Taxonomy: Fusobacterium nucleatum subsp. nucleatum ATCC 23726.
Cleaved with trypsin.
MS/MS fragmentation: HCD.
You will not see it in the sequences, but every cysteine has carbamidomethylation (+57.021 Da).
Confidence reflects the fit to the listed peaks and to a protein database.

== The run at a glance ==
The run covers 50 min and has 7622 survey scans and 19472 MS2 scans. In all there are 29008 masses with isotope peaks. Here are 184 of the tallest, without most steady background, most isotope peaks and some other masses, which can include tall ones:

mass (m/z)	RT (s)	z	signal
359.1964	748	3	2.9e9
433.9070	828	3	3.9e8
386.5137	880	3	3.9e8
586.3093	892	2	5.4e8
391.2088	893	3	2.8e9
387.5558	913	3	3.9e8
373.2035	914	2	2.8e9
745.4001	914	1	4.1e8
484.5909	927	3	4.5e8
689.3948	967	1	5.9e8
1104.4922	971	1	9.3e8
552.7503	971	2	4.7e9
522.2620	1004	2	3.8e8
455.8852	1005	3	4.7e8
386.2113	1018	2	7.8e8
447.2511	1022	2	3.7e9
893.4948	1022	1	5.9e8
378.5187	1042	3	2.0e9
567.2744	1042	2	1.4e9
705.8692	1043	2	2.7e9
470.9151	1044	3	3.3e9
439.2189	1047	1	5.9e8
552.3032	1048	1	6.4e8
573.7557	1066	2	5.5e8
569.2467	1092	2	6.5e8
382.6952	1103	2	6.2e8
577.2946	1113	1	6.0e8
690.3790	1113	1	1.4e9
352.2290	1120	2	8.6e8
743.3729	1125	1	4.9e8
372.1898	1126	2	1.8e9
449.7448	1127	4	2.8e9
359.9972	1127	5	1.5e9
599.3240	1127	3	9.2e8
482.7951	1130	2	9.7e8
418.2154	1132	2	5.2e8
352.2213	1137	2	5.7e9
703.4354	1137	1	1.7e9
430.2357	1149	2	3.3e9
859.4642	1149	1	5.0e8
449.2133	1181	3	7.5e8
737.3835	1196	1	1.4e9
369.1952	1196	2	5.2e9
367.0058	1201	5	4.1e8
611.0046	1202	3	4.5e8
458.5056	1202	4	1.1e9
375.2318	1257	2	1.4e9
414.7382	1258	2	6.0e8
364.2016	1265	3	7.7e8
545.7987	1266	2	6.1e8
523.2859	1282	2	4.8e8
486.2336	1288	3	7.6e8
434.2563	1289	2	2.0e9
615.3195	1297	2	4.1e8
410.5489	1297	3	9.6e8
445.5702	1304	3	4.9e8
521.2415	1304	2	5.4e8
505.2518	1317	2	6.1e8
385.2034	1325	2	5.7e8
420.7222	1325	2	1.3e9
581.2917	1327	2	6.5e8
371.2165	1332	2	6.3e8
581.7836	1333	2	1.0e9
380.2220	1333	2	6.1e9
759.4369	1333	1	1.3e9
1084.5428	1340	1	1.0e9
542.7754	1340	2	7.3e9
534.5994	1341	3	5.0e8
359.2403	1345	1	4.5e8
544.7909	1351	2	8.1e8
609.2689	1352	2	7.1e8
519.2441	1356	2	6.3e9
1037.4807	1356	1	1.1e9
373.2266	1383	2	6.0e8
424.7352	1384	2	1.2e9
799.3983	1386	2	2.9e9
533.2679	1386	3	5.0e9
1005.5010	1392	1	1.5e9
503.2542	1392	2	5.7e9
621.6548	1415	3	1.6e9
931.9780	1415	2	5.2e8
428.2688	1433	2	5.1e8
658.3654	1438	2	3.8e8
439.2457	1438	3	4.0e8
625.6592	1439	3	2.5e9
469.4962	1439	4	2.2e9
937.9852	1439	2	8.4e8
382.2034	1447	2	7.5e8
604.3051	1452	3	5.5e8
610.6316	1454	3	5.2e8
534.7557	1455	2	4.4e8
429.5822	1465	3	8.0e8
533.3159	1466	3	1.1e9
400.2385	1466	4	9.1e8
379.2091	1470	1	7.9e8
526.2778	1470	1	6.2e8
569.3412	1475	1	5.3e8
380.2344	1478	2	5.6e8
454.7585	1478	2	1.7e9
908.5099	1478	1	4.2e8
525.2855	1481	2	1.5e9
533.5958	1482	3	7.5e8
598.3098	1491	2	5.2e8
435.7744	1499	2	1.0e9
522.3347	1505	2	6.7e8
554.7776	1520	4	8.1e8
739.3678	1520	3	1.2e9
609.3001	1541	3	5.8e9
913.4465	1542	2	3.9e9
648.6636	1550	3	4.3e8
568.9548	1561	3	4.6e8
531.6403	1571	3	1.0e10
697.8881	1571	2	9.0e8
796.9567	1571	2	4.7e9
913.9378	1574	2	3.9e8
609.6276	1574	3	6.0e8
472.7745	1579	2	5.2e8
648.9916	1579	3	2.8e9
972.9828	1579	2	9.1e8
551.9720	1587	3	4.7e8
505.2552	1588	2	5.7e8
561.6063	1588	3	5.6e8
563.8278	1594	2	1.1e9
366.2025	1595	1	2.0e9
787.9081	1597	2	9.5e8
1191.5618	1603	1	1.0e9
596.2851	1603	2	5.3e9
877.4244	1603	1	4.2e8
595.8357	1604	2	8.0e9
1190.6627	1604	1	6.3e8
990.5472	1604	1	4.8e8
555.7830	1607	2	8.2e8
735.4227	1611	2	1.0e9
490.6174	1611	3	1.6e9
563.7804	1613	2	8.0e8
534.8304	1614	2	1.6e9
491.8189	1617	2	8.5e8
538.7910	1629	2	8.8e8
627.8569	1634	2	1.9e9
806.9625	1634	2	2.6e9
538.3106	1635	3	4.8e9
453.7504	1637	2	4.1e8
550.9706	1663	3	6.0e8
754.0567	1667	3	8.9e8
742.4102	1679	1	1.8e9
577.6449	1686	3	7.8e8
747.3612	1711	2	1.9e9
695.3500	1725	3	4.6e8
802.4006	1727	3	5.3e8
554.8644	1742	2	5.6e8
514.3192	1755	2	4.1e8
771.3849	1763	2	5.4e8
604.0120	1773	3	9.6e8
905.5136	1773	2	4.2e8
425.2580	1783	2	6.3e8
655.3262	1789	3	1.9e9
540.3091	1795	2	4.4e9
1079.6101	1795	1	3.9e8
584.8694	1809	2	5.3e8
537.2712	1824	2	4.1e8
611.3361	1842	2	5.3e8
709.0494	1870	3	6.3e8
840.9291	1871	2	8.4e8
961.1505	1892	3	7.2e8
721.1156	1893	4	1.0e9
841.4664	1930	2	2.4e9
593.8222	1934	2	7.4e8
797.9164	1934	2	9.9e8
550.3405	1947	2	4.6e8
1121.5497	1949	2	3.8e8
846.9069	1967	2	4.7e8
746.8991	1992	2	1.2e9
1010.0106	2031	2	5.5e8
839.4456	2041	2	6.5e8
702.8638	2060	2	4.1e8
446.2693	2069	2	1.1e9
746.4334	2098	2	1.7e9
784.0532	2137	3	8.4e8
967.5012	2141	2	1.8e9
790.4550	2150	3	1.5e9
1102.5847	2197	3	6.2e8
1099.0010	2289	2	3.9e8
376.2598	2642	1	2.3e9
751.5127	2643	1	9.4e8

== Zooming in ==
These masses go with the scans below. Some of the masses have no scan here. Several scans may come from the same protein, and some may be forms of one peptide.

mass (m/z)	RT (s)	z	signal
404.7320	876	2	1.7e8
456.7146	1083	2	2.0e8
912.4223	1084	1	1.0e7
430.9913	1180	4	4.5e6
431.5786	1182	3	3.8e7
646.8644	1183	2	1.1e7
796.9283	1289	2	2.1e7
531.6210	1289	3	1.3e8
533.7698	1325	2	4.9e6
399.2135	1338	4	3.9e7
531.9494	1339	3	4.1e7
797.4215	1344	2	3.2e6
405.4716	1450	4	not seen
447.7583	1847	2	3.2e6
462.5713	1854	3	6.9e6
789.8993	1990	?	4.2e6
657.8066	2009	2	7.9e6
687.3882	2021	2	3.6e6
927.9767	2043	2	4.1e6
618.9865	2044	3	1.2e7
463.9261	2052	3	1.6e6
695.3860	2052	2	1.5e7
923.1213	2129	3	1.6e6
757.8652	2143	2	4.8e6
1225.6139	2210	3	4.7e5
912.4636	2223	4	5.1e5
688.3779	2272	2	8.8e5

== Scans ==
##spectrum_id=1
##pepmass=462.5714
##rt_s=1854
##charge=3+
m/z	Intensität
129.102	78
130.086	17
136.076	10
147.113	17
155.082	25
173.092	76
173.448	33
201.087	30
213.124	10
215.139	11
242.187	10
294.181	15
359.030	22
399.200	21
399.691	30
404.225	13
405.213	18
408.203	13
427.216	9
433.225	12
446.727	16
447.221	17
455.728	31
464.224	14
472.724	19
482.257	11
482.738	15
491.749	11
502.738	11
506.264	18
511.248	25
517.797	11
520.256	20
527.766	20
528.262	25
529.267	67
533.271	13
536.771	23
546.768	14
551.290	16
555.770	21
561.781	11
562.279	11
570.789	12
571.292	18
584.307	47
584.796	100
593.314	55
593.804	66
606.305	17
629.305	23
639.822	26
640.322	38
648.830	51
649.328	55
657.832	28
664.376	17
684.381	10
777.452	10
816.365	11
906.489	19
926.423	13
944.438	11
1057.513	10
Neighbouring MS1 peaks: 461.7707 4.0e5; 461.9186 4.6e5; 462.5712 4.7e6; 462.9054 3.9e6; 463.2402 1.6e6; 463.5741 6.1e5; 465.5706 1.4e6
Best hit: AEIKELLEQFK, carrying a calcium ion in place of two protons (+37.947 Da) at an undetermined site (probable, 90%)
Peaks accounted for: 129.10 [y1-18], 130.09 [y1-17], 147.11 [y1], 173.09 [a2], 201.09 [b2], 213.12 [b4-17^2], 242.19 [int(IK)], 294.18 [y2], 405.21 [y3-17], 472.72 [y7^2], 482.74 [b8^2], 527.77 [y8-18^2], 528.26 [y8-17^2], 533.27 [y4-18], 536.77 [y8^2], 546.77 [b9^2], 551.29 [y4], 584.31 [y9-18^2], 584.80 [y9-17^2], 593.31 [y9^2], 648.83 [y10-18^2], 649.33 [y10-17^2], 657.83 [y10^2], 664.38 [y5], 777.45 [y6], 926.42 [y7-18], 944.44 [y7]

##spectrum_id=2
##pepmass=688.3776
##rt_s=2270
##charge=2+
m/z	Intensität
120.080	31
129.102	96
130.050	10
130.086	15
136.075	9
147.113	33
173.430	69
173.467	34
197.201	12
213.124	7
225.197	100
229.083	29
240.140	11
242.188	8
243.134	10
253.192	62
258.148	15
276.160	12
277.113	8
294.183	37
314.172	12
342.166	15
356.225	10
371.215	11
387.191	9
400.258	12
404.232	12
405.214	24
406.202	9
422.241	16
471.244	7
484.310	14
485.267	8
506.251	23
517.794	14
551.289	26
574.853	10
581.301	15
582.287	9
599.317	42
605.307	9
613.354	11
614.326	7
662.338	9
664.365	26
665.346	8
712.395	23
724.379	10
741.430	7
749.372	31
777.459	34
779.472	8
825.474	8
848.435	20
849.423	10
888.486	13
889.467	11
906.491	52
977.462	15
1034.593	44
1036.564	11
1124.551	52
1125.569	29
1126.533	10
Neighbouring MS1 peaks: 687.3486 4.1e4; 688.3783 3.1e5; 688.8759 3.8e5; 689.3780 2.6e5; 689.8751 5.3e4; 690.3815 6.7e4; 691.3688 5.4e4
Compared with scan 1, the neutral mass is about 9.95 Da lighter. Shared peaks include that scan's y1, y2, y4, y5 and y6.
Best hit: [Formyl]-AEIKELLEQFK (probable, 90%)
Peaks accounted for: 120.08 [imm F], 129.10 [y1-18], 130.09 [y1-17], 147.11 [y1], 229.08 [b2], 294.18 [y2], 314.17 [a3], 342.17 [b3], 404.23 [b7-18^2], 405.21 [y3-17], 422.24 [y3], 517.79 [y8^2], 551.29 [y4], 581.30 [b5-18], 582.29 [b5-17], 664.37 [y5], 712.40 [b6], 777.46 [y6], 825.47 [b7], 888.49 [y7-18], 889.47 [y7-17], 906.49 [y7], 1034.59 [y8]

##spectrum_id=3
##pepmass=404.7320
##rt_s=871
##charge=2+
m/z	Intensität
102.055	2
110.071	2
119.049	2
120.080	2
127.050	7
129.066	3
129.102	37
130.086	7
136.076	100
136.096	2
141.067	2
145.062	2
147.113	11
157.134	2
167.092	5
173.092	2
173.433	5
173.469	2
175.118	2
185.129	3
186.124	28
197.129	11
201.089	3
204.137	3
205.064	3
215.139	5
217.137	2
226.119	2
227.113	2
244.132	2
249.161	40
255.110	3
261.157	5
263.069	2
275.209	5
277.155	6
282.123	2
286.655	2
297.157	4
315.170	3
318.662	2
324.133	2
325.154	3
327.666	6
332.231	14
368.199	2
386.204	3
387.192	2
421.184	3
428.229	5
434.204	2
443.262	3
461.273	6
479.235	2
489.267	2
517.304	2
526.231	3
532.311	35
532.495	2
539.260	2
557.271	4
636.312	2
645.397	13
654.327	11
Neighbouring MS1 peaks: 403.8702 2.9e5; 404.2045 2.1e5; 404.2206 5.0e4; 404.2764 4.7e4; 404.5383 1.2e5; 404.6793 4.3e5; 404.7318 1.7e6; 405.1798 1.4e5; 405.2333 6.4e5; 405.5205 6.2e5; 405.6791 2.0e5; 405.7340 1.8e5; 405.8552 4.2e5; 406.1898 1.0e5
Best hit: YLAEGKK (confident, 99%)
Peaks accounted for: 102.06 [imm E], 129.10 [y1-18], 130.09 [y1-17], 136.08 [imm Y], 147.11 [y1], 157.13 [int(LA-28)], 173.09 [int(AE-28)], 185.13 [int(LA)], 186.12 [int(GK)], 201.09 [int(AE)], 249.16 [a2], 275.21 [y2], 277.16 [b2], 297.16 [int(EGK-18)], 315.17 [int(EGK)], 332.23 [y3], 386.20 [int(AEGK)], 443.26 [y4-18], 461.27 [y4], 532.31 [y5], 645.40 [y6]

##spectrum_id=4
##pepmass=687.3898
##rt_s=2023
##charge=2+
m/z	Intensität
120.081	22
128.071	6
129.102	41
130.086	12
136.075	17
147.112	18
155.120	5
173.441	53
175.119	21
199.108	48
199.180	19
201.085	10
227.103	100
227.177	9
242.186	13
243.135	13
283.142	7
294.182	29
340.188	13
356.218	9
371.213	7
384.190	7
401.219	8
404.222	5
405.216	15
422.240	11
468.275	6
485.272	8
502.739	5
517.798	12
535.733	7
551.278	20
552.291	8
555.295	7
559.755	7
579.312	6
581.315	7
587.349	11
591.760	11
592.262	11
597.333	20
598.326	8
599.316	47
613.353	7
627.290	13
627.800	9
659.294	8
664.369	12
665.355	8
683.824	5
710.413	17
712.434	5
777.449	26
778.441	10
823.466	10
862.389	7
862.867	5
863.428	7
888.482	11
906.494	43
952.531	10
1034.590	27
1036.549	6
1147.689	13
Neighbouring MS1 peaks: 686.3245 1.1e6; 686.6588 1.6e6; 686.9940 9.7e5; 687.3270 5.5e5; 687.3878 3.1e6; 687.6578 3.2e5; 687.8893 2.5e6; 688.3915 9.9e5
Against scan 2, this peptide measures about 1.98 Da lighter. Recurring here: scan 2's y2, y3, y4, y5, y6, y7, y8 and y8^2. Moved by the same mass: scan 2's b2 to 227.10, b3 to 340.19, b6 to 710.41.
Best hit: [Delta:H(2)C(2)]-AEIKELLEQFK (probable, 90%)
Peaks accounted for: 120.08 [imm F], 129.10 [y1-18], 130.09 [y1-17], 147.11 [y1], 199.11 [a2], 199.18 [int(LL-28)], 227.10 [b2], 227.18 [int(LL)], 242.19 [int(IK)], 243.14 [int(EI)], 294.18 [y2], 340.19 [b3], 356.22 [int(ELL)], 405.22 [y3-17], 422.24 [y3], 468.28 [b4], 517.80 [y8^2], 551.28 [y4], 579.31 [b5-18], 597.33 [b5], 664.37 [y5], 710.41 [b6], 777.45 [y6], 888.48 [y7-18], 906.49 [y7], 952.53 [b8], 1034.59 [y8], 1147.69 [y9]

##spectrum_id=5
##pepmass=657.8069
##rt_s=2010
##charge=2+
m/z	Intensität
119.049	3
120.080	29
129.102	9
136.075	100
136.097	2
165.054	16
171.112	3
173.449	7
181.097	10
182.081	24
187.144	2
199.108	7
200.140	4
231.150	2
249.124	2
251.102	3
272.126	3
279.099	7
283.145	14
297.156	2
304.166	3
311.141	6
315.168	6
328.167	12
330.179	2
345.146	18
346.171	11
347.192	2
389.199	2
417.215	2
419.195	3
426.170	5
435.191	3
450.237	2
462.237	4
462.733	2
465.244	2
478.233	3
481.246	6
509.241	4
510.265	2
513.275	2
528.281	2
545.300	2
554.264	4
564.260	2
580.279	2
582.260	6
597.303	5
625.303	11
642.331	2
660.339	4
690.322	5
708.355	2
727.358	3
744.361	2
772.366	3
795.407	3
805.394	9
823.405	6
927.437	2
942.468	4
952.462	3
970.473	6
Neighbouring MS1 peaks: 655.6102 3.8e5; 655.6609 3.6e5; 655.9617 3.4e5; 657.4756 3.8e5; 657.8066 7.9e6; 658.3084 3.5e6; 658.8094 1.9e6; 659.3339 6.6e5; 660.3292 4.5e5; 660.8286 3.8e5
Best hit: AKDYFPTFYY (confident, 99%)
Peaks accounted for: 120.08 [imm F], 136.08 [imm Y], 171.11 [int(PT-28)], 181.10 [int(PT-18)], 182.08 [y1], 199.11 [int(PT)], 200.14 [b2], 249.12 [int(TF)], 251.10 [int(DY-28)], 279.10 [int(DY)], 283.15 [int(YF-28)], 297.16 [b3-18], 311.14 [int(YF)], 315.17 [b3], 345.15 [y2], 426.17 [int(DYF)], 450.24 [a4], 478.23 [b4], 509.24 [int(YFPT)], 554.26 [int(KDYF)], 597.30 [a5], 625.30 [b5], 690.32 [y5], 795.41 [a7], 805.39 [b7-18], 823.41 [b7], 952.46 [b8-18], 970.47 [b8]

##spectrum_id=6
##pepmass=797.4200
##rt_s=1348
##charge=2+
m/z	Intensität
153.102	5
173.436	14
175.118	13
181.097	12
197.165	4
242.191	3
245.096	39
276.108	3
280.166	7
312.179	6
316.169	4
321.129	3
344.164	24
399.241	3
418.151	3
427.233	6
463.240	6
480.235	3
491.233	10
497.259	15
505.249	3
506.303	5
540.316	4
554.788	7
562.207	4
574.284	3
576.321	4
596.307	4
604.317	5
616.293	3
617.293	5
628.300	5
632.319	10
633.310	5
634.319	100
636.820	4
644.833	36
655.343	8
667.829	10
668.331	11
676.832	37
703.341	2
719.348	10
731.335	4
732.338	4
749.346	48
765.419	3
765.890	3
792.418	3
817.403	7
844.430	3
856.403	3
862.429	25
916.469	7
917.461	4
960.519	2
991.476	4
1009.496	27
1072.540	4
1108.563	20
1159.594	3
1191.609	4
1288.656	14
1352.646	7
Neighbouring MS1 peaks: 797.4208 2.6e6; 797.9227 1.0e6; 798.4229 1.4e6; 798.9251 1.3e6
Best hit: KIPM[Oxidation]VFLN[Deamidated]HGQHR (confident, 99%)
Peaks accounted for: 175.12 [y1], 245.10 [int(PM[Oxidation])], 312.18 [y2], 344.16 [int(PM[Oxidation]V)], 480.24 [y4-17], 491.23 [int(PM[Oxidation]VF)], 497.26 [y4], 505.25 [y8^2], 554.79 [y9^2], 596.31 [y10-64^2], 604.32 [int(PM[Oxidation]VFL)], 617.29 [y5-17], 628.30 [y10^2], 633.31 [b11-17^2], 634.32 [y5], 644.83 [y11-64^2], 676.83 [y11^2], 719.35 [int(PM[Oxidation]VFLN[Deamidated])], 749.35 [y6], 765.42 [p-64^2], 862.43 [y7], 960.52 [b8], 1009.50 [y8], 1108.56 [y9], 1191.61 [y10-64], 1288.66 [y11-64], 1352.65 [y11]

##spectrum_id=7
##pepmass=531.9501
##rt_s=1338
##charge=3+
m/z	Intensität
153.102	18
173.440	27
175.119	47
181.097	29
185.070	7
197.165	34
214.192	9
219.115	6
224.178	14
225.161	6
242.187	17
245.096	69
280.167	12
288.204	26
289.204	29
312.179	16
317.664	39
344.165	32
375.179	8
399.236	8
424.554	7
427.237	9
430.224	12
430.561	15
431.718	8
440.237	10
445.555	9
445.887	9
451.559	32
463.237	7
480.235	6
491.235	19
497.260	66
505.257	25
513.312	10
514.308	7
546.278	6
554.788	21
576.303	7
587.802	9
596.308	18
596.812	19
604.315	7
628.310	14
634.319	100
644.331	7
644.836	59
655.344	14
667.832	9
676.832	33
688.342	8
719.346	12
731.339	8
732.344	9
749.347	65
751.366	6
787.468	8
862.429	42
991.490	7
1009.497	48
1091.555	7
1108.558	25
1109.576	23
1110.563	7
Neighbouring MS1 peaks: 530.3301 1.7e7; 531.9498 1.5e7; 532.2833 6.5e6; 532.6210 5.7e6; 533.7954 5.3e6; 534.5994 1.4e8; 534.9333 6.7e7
Same neutral mass as scan 6, in a different charge state and at about the same time. Shared peaks include scan 6's y6, y7, y8, y8^2, y9, y9^2, y10^2 and y11^2.
Best hit: KIPM[Oxidation]VFLN[Deamidated]HGQHR (confident, 98%)
Peaks accounted for: 175.12 [y1], 214.19 [a2], 224.18 [b2-18], 225.16 [b2-17], 242.19 [b2], 245.10 [int(PM[Oxidation])], 312.18 [y2], 317.66 [y5^2], 344.17 [int(PM[Oxidation]V)], 375.18 [y6^2], 431.72 [y7^2], 440.24 [y3], 451.56 [y11^3], 480.24 [y4-17], 491.24 [int(PM[Oxidation]VF)], 497.26 [y4], 505.26 [y8^2], 546.28 [y9-17^2], 554.79 [y9^2], 596.31 [y10-64^2], 596.81 [y10-64^2 M+1], 604.32 [int(PM[Oxidation]VFL)], 628.31 [y10^2], 634.32 [y5], 644.84 [y11-64^2], 676.83 [y11^2], 719.35 [int(PM[Oxidation]VFLN[Deamidated])], 749.35 [y6], 862.43 [y7], 1009.50 [y8], 1108.56 [y9]

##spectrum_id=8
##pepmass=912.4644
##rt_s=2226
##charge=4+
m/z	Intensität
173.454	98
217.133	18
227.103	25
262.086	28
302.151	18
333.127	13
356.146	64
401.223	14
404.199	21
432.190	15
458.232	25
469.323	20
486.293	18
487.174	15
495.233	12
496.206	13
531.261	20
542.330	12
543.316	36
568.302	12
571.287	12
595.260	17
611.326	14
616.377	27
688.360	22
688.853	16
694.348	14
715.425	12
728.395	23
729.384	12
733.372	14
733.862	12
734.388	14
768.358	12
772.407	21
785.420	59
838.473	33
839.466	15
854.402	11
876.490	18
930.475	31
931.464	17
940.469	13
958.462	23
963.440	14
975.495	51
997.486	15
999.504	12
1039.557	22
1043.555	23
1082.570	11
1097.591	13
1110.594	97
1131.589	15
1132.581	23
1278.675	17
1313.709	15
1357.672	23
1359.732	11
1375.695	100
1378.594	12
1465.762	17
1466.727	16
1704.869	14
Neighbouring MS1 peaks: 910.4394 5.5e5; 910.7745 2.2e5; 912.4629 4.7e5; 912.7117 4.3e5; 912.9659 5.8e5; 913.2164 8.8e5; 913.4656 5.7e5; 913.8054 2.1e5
Best hit: KAVGIFPYYAPEEIVYAGGM[Oxidation]VPFGVW[Trp->Kynurenin]GGQGPIEK (possible, 40%)
Peaks accounted for: 262.09 [int(GGM[Oxidation])], 302.15 [int(PFG)], 356.15 [int(PEE)], 486.29 [y4], 543.32 [y5], 568.30 [int(PEEIV)], 616.38 [b6], 688.36 [y13^2], 728.40 [y7], 729.38 [y14-17^2], 733.37 [b13^2], 785.42 [y8], 876.49 [b8], 958.46 [y9-17], 975.50 [y9], 1039.56 [b9], 1110.59 [b10], 1131.59 [y11], 1357.67 [y13-18], 1375.70 [y13], 1465.76 [b13]

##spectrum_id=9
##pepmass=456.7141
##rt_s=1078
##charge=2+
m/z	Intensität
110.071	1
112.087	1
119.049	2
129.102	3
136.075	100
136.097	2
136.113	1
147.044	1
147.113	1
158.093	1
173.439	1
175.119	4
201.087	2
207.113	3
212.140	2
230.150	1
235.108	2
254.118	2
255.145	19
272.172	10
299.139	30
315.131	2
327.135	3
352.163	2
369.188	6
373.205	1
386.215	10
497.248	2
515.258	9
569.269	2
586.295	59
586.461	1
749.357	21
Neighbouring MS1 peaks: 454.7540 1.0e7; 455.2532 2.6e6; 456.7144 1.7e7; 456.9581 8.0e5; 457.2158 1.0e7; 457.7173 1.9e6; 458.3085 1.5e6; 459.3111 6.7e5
Best hit: YYAENPR (confident, 99%)
Peaks accounted for: 112.09 [imm R-17], 136.08 [imm Y], 158.09 [y1-17], 175.12 [y1], 201.09 [int(AE)], 207.11 [int(YA-28)], 235.11 [int(YA)], 255.15 [y2-17], 272.17 [y2], 299.14 [a2], 315.13 [int(AEN)], 327.14 [b2], 369.19 [y3-17], 386.22 [y3], 497.25 [y4-18], 515.26 [y4], 569.27 [y5-17], 586.30 [y5], 749.36 [y6]

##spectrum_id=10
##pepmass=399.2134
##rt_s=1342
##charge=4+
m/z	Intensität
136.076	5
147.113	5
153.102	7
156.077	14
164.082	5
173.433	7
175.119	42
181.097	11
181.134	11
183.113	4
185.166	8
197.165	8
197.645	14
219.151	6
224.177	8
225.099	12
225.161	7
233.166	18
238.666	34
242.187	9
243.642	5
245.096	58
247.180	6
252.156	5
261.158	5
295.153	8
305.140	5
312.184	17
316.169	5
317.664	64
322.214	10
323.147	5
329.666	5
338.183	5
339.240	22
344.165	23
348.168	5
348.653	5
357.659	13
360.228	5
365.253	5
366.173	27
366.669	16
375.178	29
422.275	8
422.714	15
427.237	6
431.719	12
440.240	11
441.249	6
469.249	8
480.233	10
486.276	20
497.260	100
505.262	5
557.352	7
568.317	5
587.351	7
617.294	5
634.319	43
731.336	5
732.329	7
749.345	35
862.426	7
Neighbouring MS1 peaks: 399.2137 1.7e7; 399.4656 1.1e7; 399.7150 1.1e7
The same neutral mass as scan 6, at another charge and at about the same time. Shared peaks include scan 6's y1, y4, y5, y6 and y7.
Best hit: KIPM[Oxidation]VFLN[Deamidated]HGQHR (confident, 98%)
Peaks accounted for: 175.12 [y1], 224.18 [b2-18], 225.16 [b2-17], 233.17 [int(FL-28)], 242.19 [b2], 243.64 [b4^2], 245.10 [int(PM[Oxidation])], 261.16 [int(FL)], 295.15 [y2-17], 317.66 [y5^2], 322.21 [b3-17], 323.15 [int(HGQ)], 339.24 [b3], 344.17 [int(PM[Oxidation]V)], 360.23 [int(VFL)], 375.18 [y6^2], 422.28 [b4-64], 431.72 [y7^2], 440.24 [y3], 469.25 [b4-17], 480.23 [y4-17], 486.28 [b4], 497.26 [y4], 568.32 [b5-17], 617.29 [y5-17], 634.32 [y5], 749.35 [y6], 862.43 [y7]

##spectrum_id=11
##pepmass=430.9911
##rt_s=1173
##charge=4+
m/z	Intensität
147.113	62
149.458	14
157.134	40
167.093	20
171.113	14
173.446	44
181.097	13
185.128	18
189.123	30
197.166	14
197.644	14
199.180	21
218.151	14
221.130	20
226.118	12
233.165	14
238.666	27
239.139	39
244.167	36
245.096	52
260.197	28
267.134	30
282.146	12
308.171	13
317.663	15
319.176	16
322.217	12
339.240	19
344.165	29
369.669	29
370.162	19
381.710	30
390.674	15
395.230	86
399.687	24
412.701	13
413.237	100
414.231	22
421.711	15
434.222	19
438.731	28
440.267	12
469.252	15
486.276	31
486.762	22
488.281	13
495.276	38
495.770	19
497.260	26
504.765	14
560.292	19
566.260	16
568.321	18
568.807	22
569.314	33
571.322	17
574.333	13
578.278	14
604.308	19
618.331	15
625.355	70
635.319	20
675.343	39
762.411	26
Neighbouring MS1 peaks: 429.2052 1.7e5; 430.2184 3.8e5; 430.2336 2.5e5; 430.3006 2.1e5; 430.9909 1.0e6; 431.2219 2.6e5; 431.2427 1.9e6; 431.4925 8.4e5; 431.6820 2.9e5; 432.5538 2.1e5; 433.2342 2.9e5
Compared with scan 7, this peptide measures about 127.11 Da heavier. Moved by the same mass, divided by the ion's charge: scan 7's y6^2 to 438.73 (y7^2 here), y7^2 to 495.28 (y8^2 here), y8^2 to 568.81 (y9^2 here), y9^2 to 618.33 (y10^2 here).
Best hit: KIPM[Oxidation]VFLNHGQHRK (confident, 99%)
Peaks accounted for: 147.11 [y1], 322.22 [b3-17], 339.24 [b3], 344.17 [int(PM[Oxidation]V)], 381.71 [y6^2], 438.73 [y7^2], 440.27 [y3], 469.25 [b4-17], 486.28 [b4], 486.76 [y8-17^2], 495.28 [y8^2], 560.29 [y9-17^2], 568.32 [y4], 568.81 [y9^2], 618.33 [y10^2], 625.36 [y5], 762.41 [y6]

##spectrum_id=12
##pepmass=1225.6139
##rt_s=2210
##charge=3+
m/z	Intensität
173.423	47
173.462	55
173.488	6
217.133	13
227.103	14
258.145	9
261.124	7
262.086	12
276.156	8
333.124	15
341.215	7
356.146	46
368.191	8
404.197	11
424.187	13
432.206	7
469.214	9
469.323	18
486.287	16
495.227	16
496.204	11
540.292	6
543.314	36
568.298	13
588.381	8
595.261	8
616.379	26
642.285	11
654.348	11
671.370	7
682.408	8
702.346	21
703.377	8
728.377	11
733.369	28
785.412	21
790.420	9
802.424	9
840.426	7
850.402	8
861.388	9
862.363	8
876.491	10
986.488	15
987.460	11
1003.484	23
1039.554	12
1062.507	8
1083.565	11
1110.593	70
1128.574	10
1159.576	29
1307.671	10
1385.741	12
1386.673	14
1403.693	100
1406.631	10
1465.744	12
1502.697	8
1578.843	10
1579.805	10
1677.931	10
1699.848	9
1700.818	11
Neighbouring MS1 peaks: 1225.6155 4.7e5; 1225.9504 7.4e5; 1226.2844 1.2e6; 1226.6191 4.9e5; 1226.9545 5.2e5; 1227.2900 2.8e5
Best hit: KAVGIFPYYAPEEIVYAGGM[Oxidation]VPFGVW[Dioxidation]GGQGPIEK (possible, 40%)
Peaks accounted for: 227.10 [int(PE)], 258.15 [y2-18], 261.12 [int(PY)], 262.09 [int(GGM[Oxidation])], 276.16 [y2], 333.12 [int(AGGM[Oxidation])], 341.22 [int(AVGI)], 356.15 [int(PEE)], 424.19 [int(PYY)], 486.29 [y4], 543.31 [y5], 568.30 [int(PEEIV)], 588.38 [a6], 616.38 [b6], 654.35 [y6-17], 671.37 [y6], 702.35 [y13^2], 733.37 [b13^2], 785.41 [y8], 876.49 [b8], 1003.48 [y9], 1039.55 [b9], 1110.59 [b10], 1159.58 [y11], 1386.67 [y13-17], 1403.69 [y13], 1465.74 [b13], 1578.84 [b14], 1699.85 [y17-64]

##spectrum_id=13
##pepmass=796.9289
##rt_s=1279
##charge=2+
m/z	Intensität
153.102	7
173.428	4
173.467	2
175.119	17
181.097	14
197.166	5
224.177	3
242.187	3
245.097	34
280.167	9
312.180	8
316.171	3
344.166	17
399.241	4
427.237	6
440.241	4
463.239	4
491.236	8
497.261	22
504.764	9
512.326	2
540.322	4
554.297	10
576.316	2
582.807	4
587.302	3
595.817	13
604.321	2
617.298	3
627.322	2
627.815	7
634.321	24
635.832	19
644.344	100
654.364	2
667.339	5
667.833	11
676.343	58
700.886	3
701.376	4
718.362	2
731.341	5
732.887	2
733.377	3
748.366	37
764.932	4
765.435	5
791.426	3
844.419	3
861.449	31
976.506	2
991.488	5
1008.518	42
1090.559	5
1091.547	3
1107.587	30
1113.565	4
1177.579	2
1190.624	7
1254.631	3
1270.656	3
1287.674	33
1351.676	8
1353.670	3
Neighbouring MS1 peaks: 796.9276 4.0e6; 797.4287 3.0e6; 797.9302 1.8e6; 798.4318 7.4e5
Compared with scan 10, this peptide measures about 0.98 Da lighter. Recurring here: that scan's b2, y1, y3, y4 and y5. Shifted by that mass: scan 10's y6 to 748.37, y7 to 861.45.
Best hit: KIPM[Oxidation]VFLNHGQHR (confident, 99%)
Peaks accounted for: 175.12 [y1], 224.18 [b2-18], 242.19 [b2], 245.10 [int(PM[Oxidation])], 312.18 [y2], 344.17 [int(PM[Oxidation]V)], 440.24 [y3], 491.24 [int(PM[Oxidation]VF)], 497.26 [y4], 504.76 [y8^2], 554.30 [y9^2], 595.82 [y10-64^2], 604.32 [int(PM[Oxidation]VFL)], 617.30 [y5-17], 627.82 [y10^2], 634.32 [y5], 644.34 [y11-64^2], 667.83 [y11-17^2], 676.34 [y11^2], 700.89 [y12-64^2], 718.36 [int(PM[Oxidation]VFLN)], 731.34 [y6-17], 732.89 [y12^2], 748.37 [y6], 764.93 [p-64^2], 765.44 [p-64^2 M+1], 844.42 [y7-17], 861.45 [y7], 991.49 [y8-17], 1008.52 [y8], 1090.56 [y9-17], 1107.59 [y9], 1190.62 [y10-64], 1254.63 [y10], 1287.67 [y11-64], 1351.68 [y11]

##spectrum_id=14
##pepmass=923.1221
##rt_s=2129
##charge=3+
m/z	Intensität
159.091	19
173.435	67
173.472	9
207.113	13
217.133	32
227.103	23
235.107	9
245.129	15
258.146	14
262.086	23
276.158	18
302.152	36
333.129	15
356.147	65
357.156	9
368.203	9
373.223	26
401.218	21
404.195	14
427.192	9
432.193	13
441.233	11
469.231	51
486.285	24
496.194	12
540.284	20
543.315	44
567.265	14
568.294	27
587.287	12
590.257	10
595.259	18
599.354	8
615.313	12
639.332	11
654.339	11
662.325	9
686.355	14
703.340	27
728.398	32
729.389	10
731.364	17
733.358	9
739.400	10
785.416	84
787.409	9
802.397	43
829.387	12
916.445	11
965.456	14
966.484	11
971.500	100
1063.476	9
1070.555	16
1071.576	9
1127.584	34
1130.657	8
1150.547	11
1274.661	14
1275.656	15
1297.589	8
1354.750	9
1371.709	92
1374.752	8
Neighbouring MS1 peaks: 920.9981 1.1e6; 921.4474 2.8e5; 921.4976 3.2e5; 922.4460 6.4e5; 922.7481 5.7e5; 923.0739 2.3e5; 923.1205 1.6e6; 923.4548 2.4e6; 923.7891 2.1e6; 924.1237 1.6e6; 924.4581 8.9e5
Best hit: YAPEEIVYAGGM[Oxidation]VPFGVWGGQGPIEK (confident, 99%)
Peaks accounted for: 159.09 [imm W], 207.11 [a2], 217.13 [int(PF-28)], 227.10 [int(PE)], 235.11 [b2], 245.13 [int(PF)], 258.15 [y2-18], 262.09 [int(GGM[Oxidation])], 276.16 [y2], 302.15 [int(PFG)], 356.15 [int(PEE)], 401.22 [int(VPFG)], 469.23 [int(PEEI)], 486.29 [y4], 543.32 [y5], 590.26 [b5], 654.34 [y6-17], 686.36 [y13^2], 703.34 [b6], 728.40 [y7], 731.36 [int(PEEIVY)], 785.42 [y8], 802.40 [b7], 965.46 [b8], 971.50 [y9], 1070.56 [y10], 1127.58 [y11], 1150.55 [b11], 1274.66 [y12], 1275.66 [y12 M+1], 1297.59 [b12], 1371.71 [y13]

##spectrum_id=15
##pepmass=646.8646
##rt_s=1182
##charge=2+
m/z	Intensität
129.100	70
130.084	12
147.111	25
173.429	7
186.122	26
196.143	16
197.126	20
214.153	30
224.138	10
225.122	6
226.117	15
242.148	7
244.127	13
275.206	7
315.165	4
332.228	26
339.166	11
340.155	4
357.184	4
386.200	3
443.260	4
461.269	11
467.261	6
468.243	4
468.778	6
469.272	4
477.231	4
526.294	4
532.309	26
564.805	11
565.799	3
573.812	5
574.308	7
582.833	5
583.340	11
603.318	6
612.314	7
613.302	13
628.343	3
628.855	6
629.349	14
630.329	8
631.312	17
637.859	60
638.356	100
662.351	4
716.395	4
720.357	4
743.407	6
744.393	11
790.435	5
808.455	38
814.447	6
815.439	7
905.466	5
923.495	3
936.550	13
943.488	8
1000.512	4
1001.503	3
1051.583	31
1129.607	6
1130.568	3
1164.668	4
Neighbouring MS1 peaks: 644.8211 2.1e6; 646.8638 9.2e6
Relative to scan 3, this peptide measures about 484.27 Da heavier. The peaks in common include scan 3's y1, y2, y3, y4 and y5.
Best hit: QLDKYLAEGKK (confident, 99%)
Peaks accounted for: 130.08 [y1-17], 147.11 [y1], 186.12 [int(GK)], 214.15 [a2], 224.14 [b2-18], 225.12 [b2-17], 242.15 [b2], 244.13 [int(DK)], 275.21 [y2], 315.17 [int(EGK)], 332.23 [y3], 339.17 [b3-18], 340.16 [b3-17], 357.18 [b3], 386.20 [int(AEGK)], 443.26 [y4-18], 461.27 [y4], 467.26 [b4-18], 468.24 [b4-17], 468.78 [y8^2], 477.23 [int(YLAE)], 526.29 [y9^2], 532.31 [y5], 564.81 [b10-18^2], 573.81 [b10^2], 582.83 [y10^2], 630.33 [b5-18], 631.31 [b5-17], 637.86 [p-18^2], 638.36 [p-17^2], 743.41 [b6-18], 744.39 [b6-17], 790.44 [y7-18], 808.46 [y7], 814.45 [b7-18], 815.44 [b7-17], 936.55 [y8], 943.49 [b8-18], 1000.51 [b9-18], 1001.50 [b9-17], 1051.58 [y9], 1129.61 [b10-17], 1164.67 [y10]

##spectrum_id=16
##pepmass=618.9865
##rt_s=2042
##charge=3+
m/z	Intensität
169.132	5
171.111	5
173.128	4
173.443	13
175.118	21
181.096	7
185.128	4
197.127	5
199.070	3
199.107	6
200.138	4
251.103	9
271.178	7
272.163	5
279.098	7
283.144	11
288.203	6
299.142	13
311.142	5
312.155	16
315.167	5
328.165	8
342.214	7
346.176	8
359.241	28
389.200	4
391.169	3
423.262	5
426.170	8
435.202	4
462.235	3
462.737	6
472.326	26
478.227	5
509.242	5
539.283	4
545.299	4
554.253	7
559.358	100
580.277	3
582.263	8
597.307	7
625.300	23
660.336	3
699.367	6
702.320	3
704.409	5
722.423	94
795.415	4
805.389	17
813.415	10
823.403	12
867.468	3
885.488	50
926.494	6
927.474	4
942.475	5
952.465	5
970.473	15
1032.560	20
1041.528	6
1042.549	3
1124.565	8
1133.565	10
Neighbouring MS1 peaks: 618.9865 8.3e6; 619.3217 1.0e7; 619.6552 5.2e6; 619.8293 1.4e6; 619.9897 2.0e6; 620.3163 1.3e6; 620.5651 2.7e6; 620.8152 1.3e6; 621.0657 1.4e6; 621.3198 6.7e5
Against scan 5, this peptide measures about 540.34 Da heavier. The peaks in common include that scan's b2, b3, b4, b5, b7 and b8. Moved by the same mass: that scan's y1 to 722.42 (y6 here), y2 to 885.49 (y7 here).
Best hit: AKDYFPTFYYSLALR (confident, 99%)
Peaks accounted for: 175.12 [y1], 181.10 [int(PT-18)], 185.13 [int(LA)], 199.11 [int(PT)], 200.14 [b2], 251.10 [int(YS)], 271.18 [y2-17], 272.16 [int(SLA)], 279.10 [int(DY)], 283.14 [int(YF-28)], 288.20 [y2], 311.14 [int(YF)], 315.17 [b3], 328.17 [int(FPT-18)], 342.21 [y3-17], 346.18 [int(FPT)], 359.24 [y3], 426.17 [int(DYF)], 472.33 [y4], 478.23 [b4], 509.24 [int(YFPT)], 559.36 [y5], 597.31 [a5], 625.30 [b5], 704.41 [y6-18], 722.42 [y6], 805.39 [b7-18], 823.40 [b7], 867.47 [y7-18], 885.49 [y7], 942.48 [a8], 952.47 [b8-18], 970.47 [b8], 1032.56 [y8]

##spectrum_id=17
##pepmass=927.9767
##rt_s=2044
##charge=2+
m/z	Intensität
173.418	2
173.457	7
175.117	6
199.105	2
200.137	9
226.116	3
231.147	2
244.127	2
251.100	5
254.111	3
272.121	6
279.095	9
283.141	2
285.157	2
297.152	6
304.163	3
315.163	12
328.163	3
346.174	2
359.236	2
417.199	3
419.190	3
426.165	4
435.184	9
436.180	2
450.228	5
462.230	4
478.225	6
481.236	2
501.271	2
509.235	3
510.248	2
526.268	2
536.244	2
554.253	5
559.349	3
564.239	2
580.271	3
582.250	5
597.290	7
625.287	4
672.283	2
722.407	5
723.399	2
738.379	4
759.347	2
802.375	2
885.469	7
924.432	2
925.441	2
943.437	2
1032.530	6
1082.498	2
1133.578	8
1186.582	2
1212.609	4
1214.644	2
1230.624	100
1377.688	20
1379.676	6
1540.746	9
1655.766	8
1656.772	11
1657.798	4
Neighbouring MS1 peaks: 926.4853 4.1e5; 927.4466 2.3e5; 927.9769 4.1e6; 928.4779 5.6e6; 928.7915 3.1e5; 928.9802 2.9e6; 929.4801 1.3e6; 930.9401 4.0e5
Same neutral mass as scan 16, at another charge and at about the same time. Recurring here: that scan's b3, b4, b5, y1, y3, y5, y6 and y7.
Best hit: AKDYFPTFYYSLALR (confident, 99%)
Peaks accounted for: 175.12 [y1], 200.14 [b2], 297.15 [b3-18], 315.16 [b3], 359.24 [y3], 450.23 [a4], 478.23 [b4], 559.35 [y5], 625.29 [b5], 722.41 [y6], 885.47 [y7], 1032.53 [y8], 1133.58 [y9], 1212.61 [y10-18], 1230.62 [y10], 1377.69 [y11], 1540.75 [y12], 1655.77 [y13], 1656.77 [y13 M+1]

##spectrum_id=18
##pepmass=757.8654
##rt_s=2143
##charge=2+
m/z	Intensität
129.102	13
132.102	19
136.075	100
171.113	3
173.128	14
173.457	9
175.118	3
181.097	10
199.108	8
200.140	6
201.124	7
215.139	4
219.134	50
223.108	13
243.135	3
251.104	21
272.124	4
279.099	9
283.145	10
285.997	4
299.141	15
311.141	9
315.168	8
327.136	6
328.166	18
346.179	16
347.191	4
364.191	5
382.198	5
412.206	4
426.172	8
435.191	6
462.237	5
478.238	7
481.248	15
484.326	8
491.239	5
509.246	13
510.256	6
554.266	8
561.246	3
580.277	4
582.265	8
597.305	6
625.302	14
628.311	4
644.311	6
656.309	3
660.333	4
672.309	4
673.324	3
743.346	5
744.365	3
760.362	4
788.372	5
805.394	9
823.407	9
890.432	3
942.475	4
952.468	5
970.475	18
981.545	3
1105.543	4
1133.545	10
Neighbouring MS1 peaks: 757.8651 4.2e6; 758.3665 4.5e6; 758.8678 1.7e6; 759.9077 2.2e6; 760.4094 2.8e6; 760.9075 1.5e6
Against scan 5, the neutral mass is about 200.12 Da heavier. The peaks in common include scan 5's b2, b3, b4, b5, b7 and b8. Moved by the same mass: that scan's y1 to 382.20 (y3 here), y5 to 890.43 (y7 here).
Best hit: AKDYFPTFYYSL (confident, 99%)
Peaks accounted for: 132.10 [y1], 136.08 [imm Y], 171.11 [int(PT-28)], 181.10 [int(PT-18)], 199.11 [int(PT)], 200.14 [b2], 201.12 [y2-18], 219.13 [y2], 223.11 [int(YS-28)], 251.10 [int(YS)], 279.10 [int(DY)], 283.15 [int(YF-28)], 299.14 [int(YY-28)], 311.14 [int(YF)], 315.17 [b3], 327.14 [int(YY)], 328.17 [int(FPT-18)], 346.18 [int(FPT)], 364.19 [y3-18], 382.20 [y3], 412.21 [b7^2], 426.17 [int(DYF)], 478.24 [b4], 509.25 [int(YFPT)], 554.27 [int(KDYF)], 597.31 [a5], 625.30 [b5], 672.31 [int(PTFYY)], 805.39 [b7-18], 823.41 [b7], 890.43 [y7], 942.48 [a8], 952.47 [b8-18], 970.48 [b8], 1105.54 [a9], 1133.55 [b9]

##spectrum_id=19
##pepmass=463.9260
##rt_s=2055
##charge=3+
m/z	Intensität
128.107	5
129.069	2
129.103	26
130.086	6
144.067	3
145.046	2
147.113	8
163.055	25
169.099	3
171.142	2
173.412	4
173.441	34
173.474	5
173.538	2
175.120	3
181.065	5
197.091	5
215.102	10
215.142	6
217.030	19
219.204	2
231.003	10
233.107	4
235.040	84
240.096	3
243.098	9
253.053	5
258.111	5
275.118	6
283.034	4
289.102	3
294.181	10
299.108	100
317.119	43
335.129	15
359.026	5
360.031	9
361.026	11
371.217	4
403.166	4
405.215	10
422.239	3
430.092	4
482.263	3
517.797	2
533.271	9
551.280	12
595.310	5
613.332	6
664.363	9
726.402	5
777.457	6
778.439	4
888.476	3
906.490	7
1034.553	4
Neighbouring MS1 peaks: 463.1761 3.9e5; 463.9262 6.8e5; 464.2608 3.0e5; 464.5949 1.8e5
Against scan 1, the neutral mass is about 4.06 Da heavier. The peaks in common include that scan's y1, y2, y4, y5 and y6.
Best hit: [Acetyl]-AEIKELLEQFK (confident, 99%)
Peaks accounted for: 129.10 [y1-18], 130.09 [y1-17], 147.11 [y1], 215.10 [a2], 243.10 [b2], 294.18 [y2], 405.22 [y3-17], 422.24 [y3], 517.80 [y8^2], 533.27 [y4-18], 551.28 [y4], 595.31 [b5-18], 613.33 [b10-18^2], 664.36 [y5], 726.40 [b6], 777.46 [y6], 888.48 [y7-18], 906.49 [y7]

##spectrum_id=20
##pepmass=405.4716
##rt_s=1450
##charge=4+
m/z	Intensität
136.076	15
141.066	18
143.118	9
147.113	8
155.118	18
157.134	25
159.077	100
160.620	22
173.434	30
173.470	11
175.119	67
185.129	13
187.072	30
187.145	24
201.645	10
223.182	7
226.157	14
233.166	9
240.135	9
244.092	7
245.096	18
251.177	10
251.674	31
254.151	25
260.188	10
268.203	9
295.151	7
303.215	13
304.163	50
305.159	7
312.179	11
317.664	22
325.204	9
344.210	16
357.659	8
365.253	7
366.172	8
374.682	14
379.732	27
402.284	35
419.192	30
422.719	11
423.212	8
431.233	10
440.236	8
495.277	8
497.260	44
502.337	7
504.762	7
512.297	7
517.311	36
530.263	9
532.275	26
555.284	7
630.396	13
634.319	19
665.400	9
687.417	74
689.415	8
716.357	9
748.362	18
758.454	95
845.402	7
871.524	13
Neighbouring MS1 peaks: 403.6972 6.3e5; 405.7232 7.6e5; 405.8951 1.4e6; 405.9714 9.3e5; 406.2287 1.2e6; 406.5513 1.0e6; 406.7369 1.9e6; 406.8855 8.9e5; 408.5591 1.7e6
Compared with scan 13, this peptide measures about 26.01 Da heavier. Shared peaks include scan 13's y1, y2, y3, y4, y5, y6 and y8^2. Moved by the same mass: scan 13's b2 to 268.20.
Best hit: [Delta:H(2)C(2)]-KIPM[Oxidation]VFLNHGQHR (probable, 90%)
Peaks accounted for: 155.12 [b1], 175.12 [y1], 251.18 [b2-17], 268.20 [b2], 295.15 [y2-17], 312.18 [y2], 317.66 [y5^2], 365.25 [b3], 366.17 [y6-17^2], 374.68 [y6^2], 422.72 [y7-17^2], 423.21 [y3-17], 440.24 [y3], 497.26 [y4], 504.76 [y8^2], 512.30 [b4], 634.32 [y5], 748.36 [y6]

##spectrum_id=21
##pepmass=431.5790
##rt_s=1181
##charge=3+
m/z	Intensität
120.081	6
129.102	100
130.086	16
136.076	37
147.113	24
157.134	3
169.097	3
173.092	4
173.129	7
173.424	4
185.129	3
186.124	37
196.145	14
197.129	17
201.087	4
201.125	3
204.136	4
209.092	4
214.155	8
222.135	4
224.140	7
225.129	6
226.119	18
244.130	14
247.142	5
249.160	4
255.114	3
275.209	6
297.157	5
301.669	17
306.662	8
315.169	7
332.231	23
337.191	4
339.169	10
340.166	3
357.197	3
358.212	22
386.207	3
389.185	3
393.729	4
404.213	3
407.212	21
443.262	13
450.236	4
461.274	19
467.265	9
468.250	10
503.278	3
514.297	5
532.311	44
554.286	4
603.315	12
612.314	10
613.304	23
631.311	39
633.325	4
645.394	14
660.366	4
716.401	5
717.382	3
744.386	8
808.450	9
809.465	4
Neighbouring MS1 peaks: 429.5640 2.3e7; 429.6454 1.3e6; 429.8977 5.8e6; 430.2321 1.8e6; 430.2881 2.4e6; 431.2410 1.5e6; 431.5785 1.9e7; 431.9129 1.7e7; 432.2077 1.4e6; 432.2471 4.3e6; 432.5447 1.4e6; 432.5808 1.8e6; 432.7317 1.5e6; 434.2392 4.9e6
Same neutral mass as scan 15, in a different charge state and at about the same time. Recurring here: scan 15's y1, y2, y3, y4, y5 and y7.
Best hit: QLDKYLAEGKK (confident, 99%)
Peaks accounted for: 129.10 [y1-18], 130.09 [y1-17], 136.08 [imm Y], 147.11 [y1], 157.13 [int(LA-28)], 173.09 [int(AE-28)], 185.13 [int(LA)], 186.12 [int(GK)], 201.09 [int(AE)], 214.16 [a2], 222.14 [y4-18^2], 224.14 [b2-18], 244.13 [int(DK)], 275.21 [y2], 297.16 [int(EGK-18)], 315.17 [int(EGK)], 332.23 [y3], 339.17 [b3-18], 386.21 [int(AEGK)], 443.26 [y4-18], 461.27 [y4], 467.27 [b4-18], 468.25 [b4-17], 514.30 [y5-18], 532.31 [y5], 631.31 [b5-17], 645.39 [y6], 744.39 [b6-17], 808.45 [y7]

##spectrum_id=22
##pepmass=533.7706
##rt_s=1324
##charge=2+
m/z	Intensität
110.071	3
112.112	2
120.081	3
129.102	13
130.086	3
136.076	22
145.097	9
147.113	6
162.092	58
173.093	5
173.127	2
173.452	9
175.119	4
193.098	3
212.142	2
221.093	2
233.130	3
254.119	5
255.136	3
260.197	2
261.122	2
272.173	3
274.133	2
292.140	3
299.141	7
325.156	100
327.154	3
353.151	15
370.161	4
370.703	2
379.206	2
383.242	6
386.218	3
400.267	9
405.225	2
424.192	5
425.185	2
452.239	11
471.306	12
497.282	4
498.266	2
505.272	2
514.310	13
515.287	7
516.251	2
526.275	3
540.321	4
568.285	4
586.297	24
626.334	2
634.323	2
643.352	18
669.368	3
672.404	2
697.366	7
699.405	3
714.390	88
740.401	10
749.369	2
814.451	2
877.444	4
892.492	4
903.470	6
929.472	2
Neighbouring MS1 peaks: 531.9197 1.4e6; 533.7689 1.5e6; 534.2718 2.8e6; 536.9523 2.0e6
Best hit: unknown

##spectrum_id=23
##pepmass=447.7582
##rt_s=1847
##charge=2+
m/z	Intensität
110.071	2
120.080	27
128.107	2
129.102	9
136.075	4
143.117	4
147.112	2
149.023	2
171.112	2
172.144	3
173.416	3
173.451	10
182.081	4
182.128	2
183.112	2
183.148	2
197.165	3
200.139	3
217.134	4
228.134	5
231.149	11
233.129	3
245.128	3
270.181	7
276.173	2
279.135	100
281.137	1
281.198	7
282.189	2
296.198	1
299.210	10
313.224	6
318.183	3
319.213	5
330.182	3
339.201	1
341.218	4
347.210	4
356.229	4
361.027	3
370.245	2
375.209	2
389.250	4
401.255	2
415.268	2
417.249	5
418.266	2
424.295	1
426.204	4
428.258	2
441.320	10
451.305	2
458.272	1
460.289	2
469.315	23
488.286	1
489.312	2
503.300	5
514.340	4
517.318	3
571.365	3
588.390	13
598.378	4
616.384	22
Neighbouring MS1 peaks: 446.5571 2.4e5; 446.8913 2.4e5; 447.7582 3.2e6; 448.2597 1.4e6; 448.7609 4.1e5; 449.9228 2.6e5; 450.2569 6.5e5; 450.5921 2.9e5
Best hit: KAVGIFPY (confident, 99%)
Peaks accounted for: 120.08 [imm F], 136.08 [imm Y], 143.12 [int(AV-28)], 171.11 [int(AV)], 172.14 [a2], 182.08 [y1], 182.13 [b2-18], 183.11 [b2-17], 200.14 [b2], 217.13 [int(FP-28)], 228.13 [int(AVG)], 245.13 [int(FP)], 270.18 [int(VGI)], 279.14 [y2], 281.20 [b3-18], 299.21 [b3], 318.18 [int(GIF)], 339.20 [b4-17], 341.22 [int(AVGI)], 356.23 [b4], 417.25 [int(VGIF)], 426.20 [y3], 441.32 [a5], 451.31 [b5-18], 469.32 [b5], 588.39 [a6], 598.38 [b6-18], 616.38 [b6]

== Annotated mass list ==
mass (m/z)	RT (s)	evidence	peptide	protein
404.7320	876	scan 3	YLAEGKK	hgdB
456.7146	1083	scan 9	YYAENPR	hgdB
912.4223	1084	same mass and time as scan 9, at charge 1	YYAENPR	hgdB
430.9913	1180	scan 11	KIPM[Oxidation]VFLNHGQHRK	hgdB
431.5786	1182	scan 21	QLDKYLAEGKK	hgdB
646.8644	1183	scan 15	QLDKYLAEGKK	hgdB
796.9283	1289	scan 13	KIPM[Oxidation]VFLNHGQHR	hgdB
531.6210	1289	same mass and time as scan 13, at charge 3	KIPM[Oxidation]VFLNHGQHR	hgdB
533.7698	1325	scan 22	unknown	-
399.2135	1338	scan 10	KIPM[Oxidation]VFLN[Deamidated]HGQHR	hgdB
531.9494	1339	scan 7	KIPM[Oxidation]VFLN[Deamidated]HGQHR	hgdB
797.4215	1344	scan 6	KIPM[Oxidation]VFLN[Deamidated]HGQHR	hgdB
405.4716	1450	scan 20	[Delta:H(2)C(2)]-KIPM[Oxidation]VFLNHGQHR	hgdB
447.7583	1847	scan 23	KAVGIFPY	hgdB
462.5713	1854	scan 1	AEIKELLEQFK and a calcium ion in place of two protons (+37.947 Da), position not fixed by the fragments	hgdB
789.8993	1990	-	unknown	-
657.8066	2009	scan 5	AKDYFPTFYY	hgdB
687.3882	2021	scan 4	[Delta:H(2)C(2)]-AEIKELLEQFK	hgdB
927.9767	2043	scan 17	AKDYFPTFYYSLALR	hgdB
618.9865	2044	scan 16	AKDYFPTFYYSLALR	hgdB
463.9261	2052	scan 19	[Acetyl]-AEIKELLEQFK	hgdB
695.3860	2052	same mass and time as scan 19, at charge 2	[Acetyl]-AEIKELLEQFK	hgdB
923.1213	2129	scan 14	YAPEEIVYAGGM[Oxidation]VPFGVWGGQGPIEK	hgdB
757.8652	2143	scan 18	AKDYFPTFYYSL	hgdB
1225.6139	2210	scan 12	KAVGIFPYYAPEEIVYAGGM[Oxidation]VPFGVW[Dioxidation]GGQGPIEK (only a guess)	hgdB, if the peptide is right
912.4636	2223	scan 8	KAVGIFPYYAPEEIVYAGGM[Oxidation]VPFGVW[Trp->Kynurenin]GGQGPIEK (only a guess)	hgdB, if the peptide is right
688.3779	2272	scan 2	[Formyl]-AEIKELLEQFK	hgdB

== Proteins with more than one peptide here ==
- Scans 1, 2, 3, 4, 5, 6, 7, 9, 10, 11, 13, 14, 15, 16, 17, 18, 19, 20, 21 and 23: 11 peptides of 2-hydroxyglutaryl-CoA dehydratase D-component (hgdB, D5RC19). These scans cover residues 2-19, 21-79 and 118-131 of its 382 residues. Scans 8 and 12 may belong here too.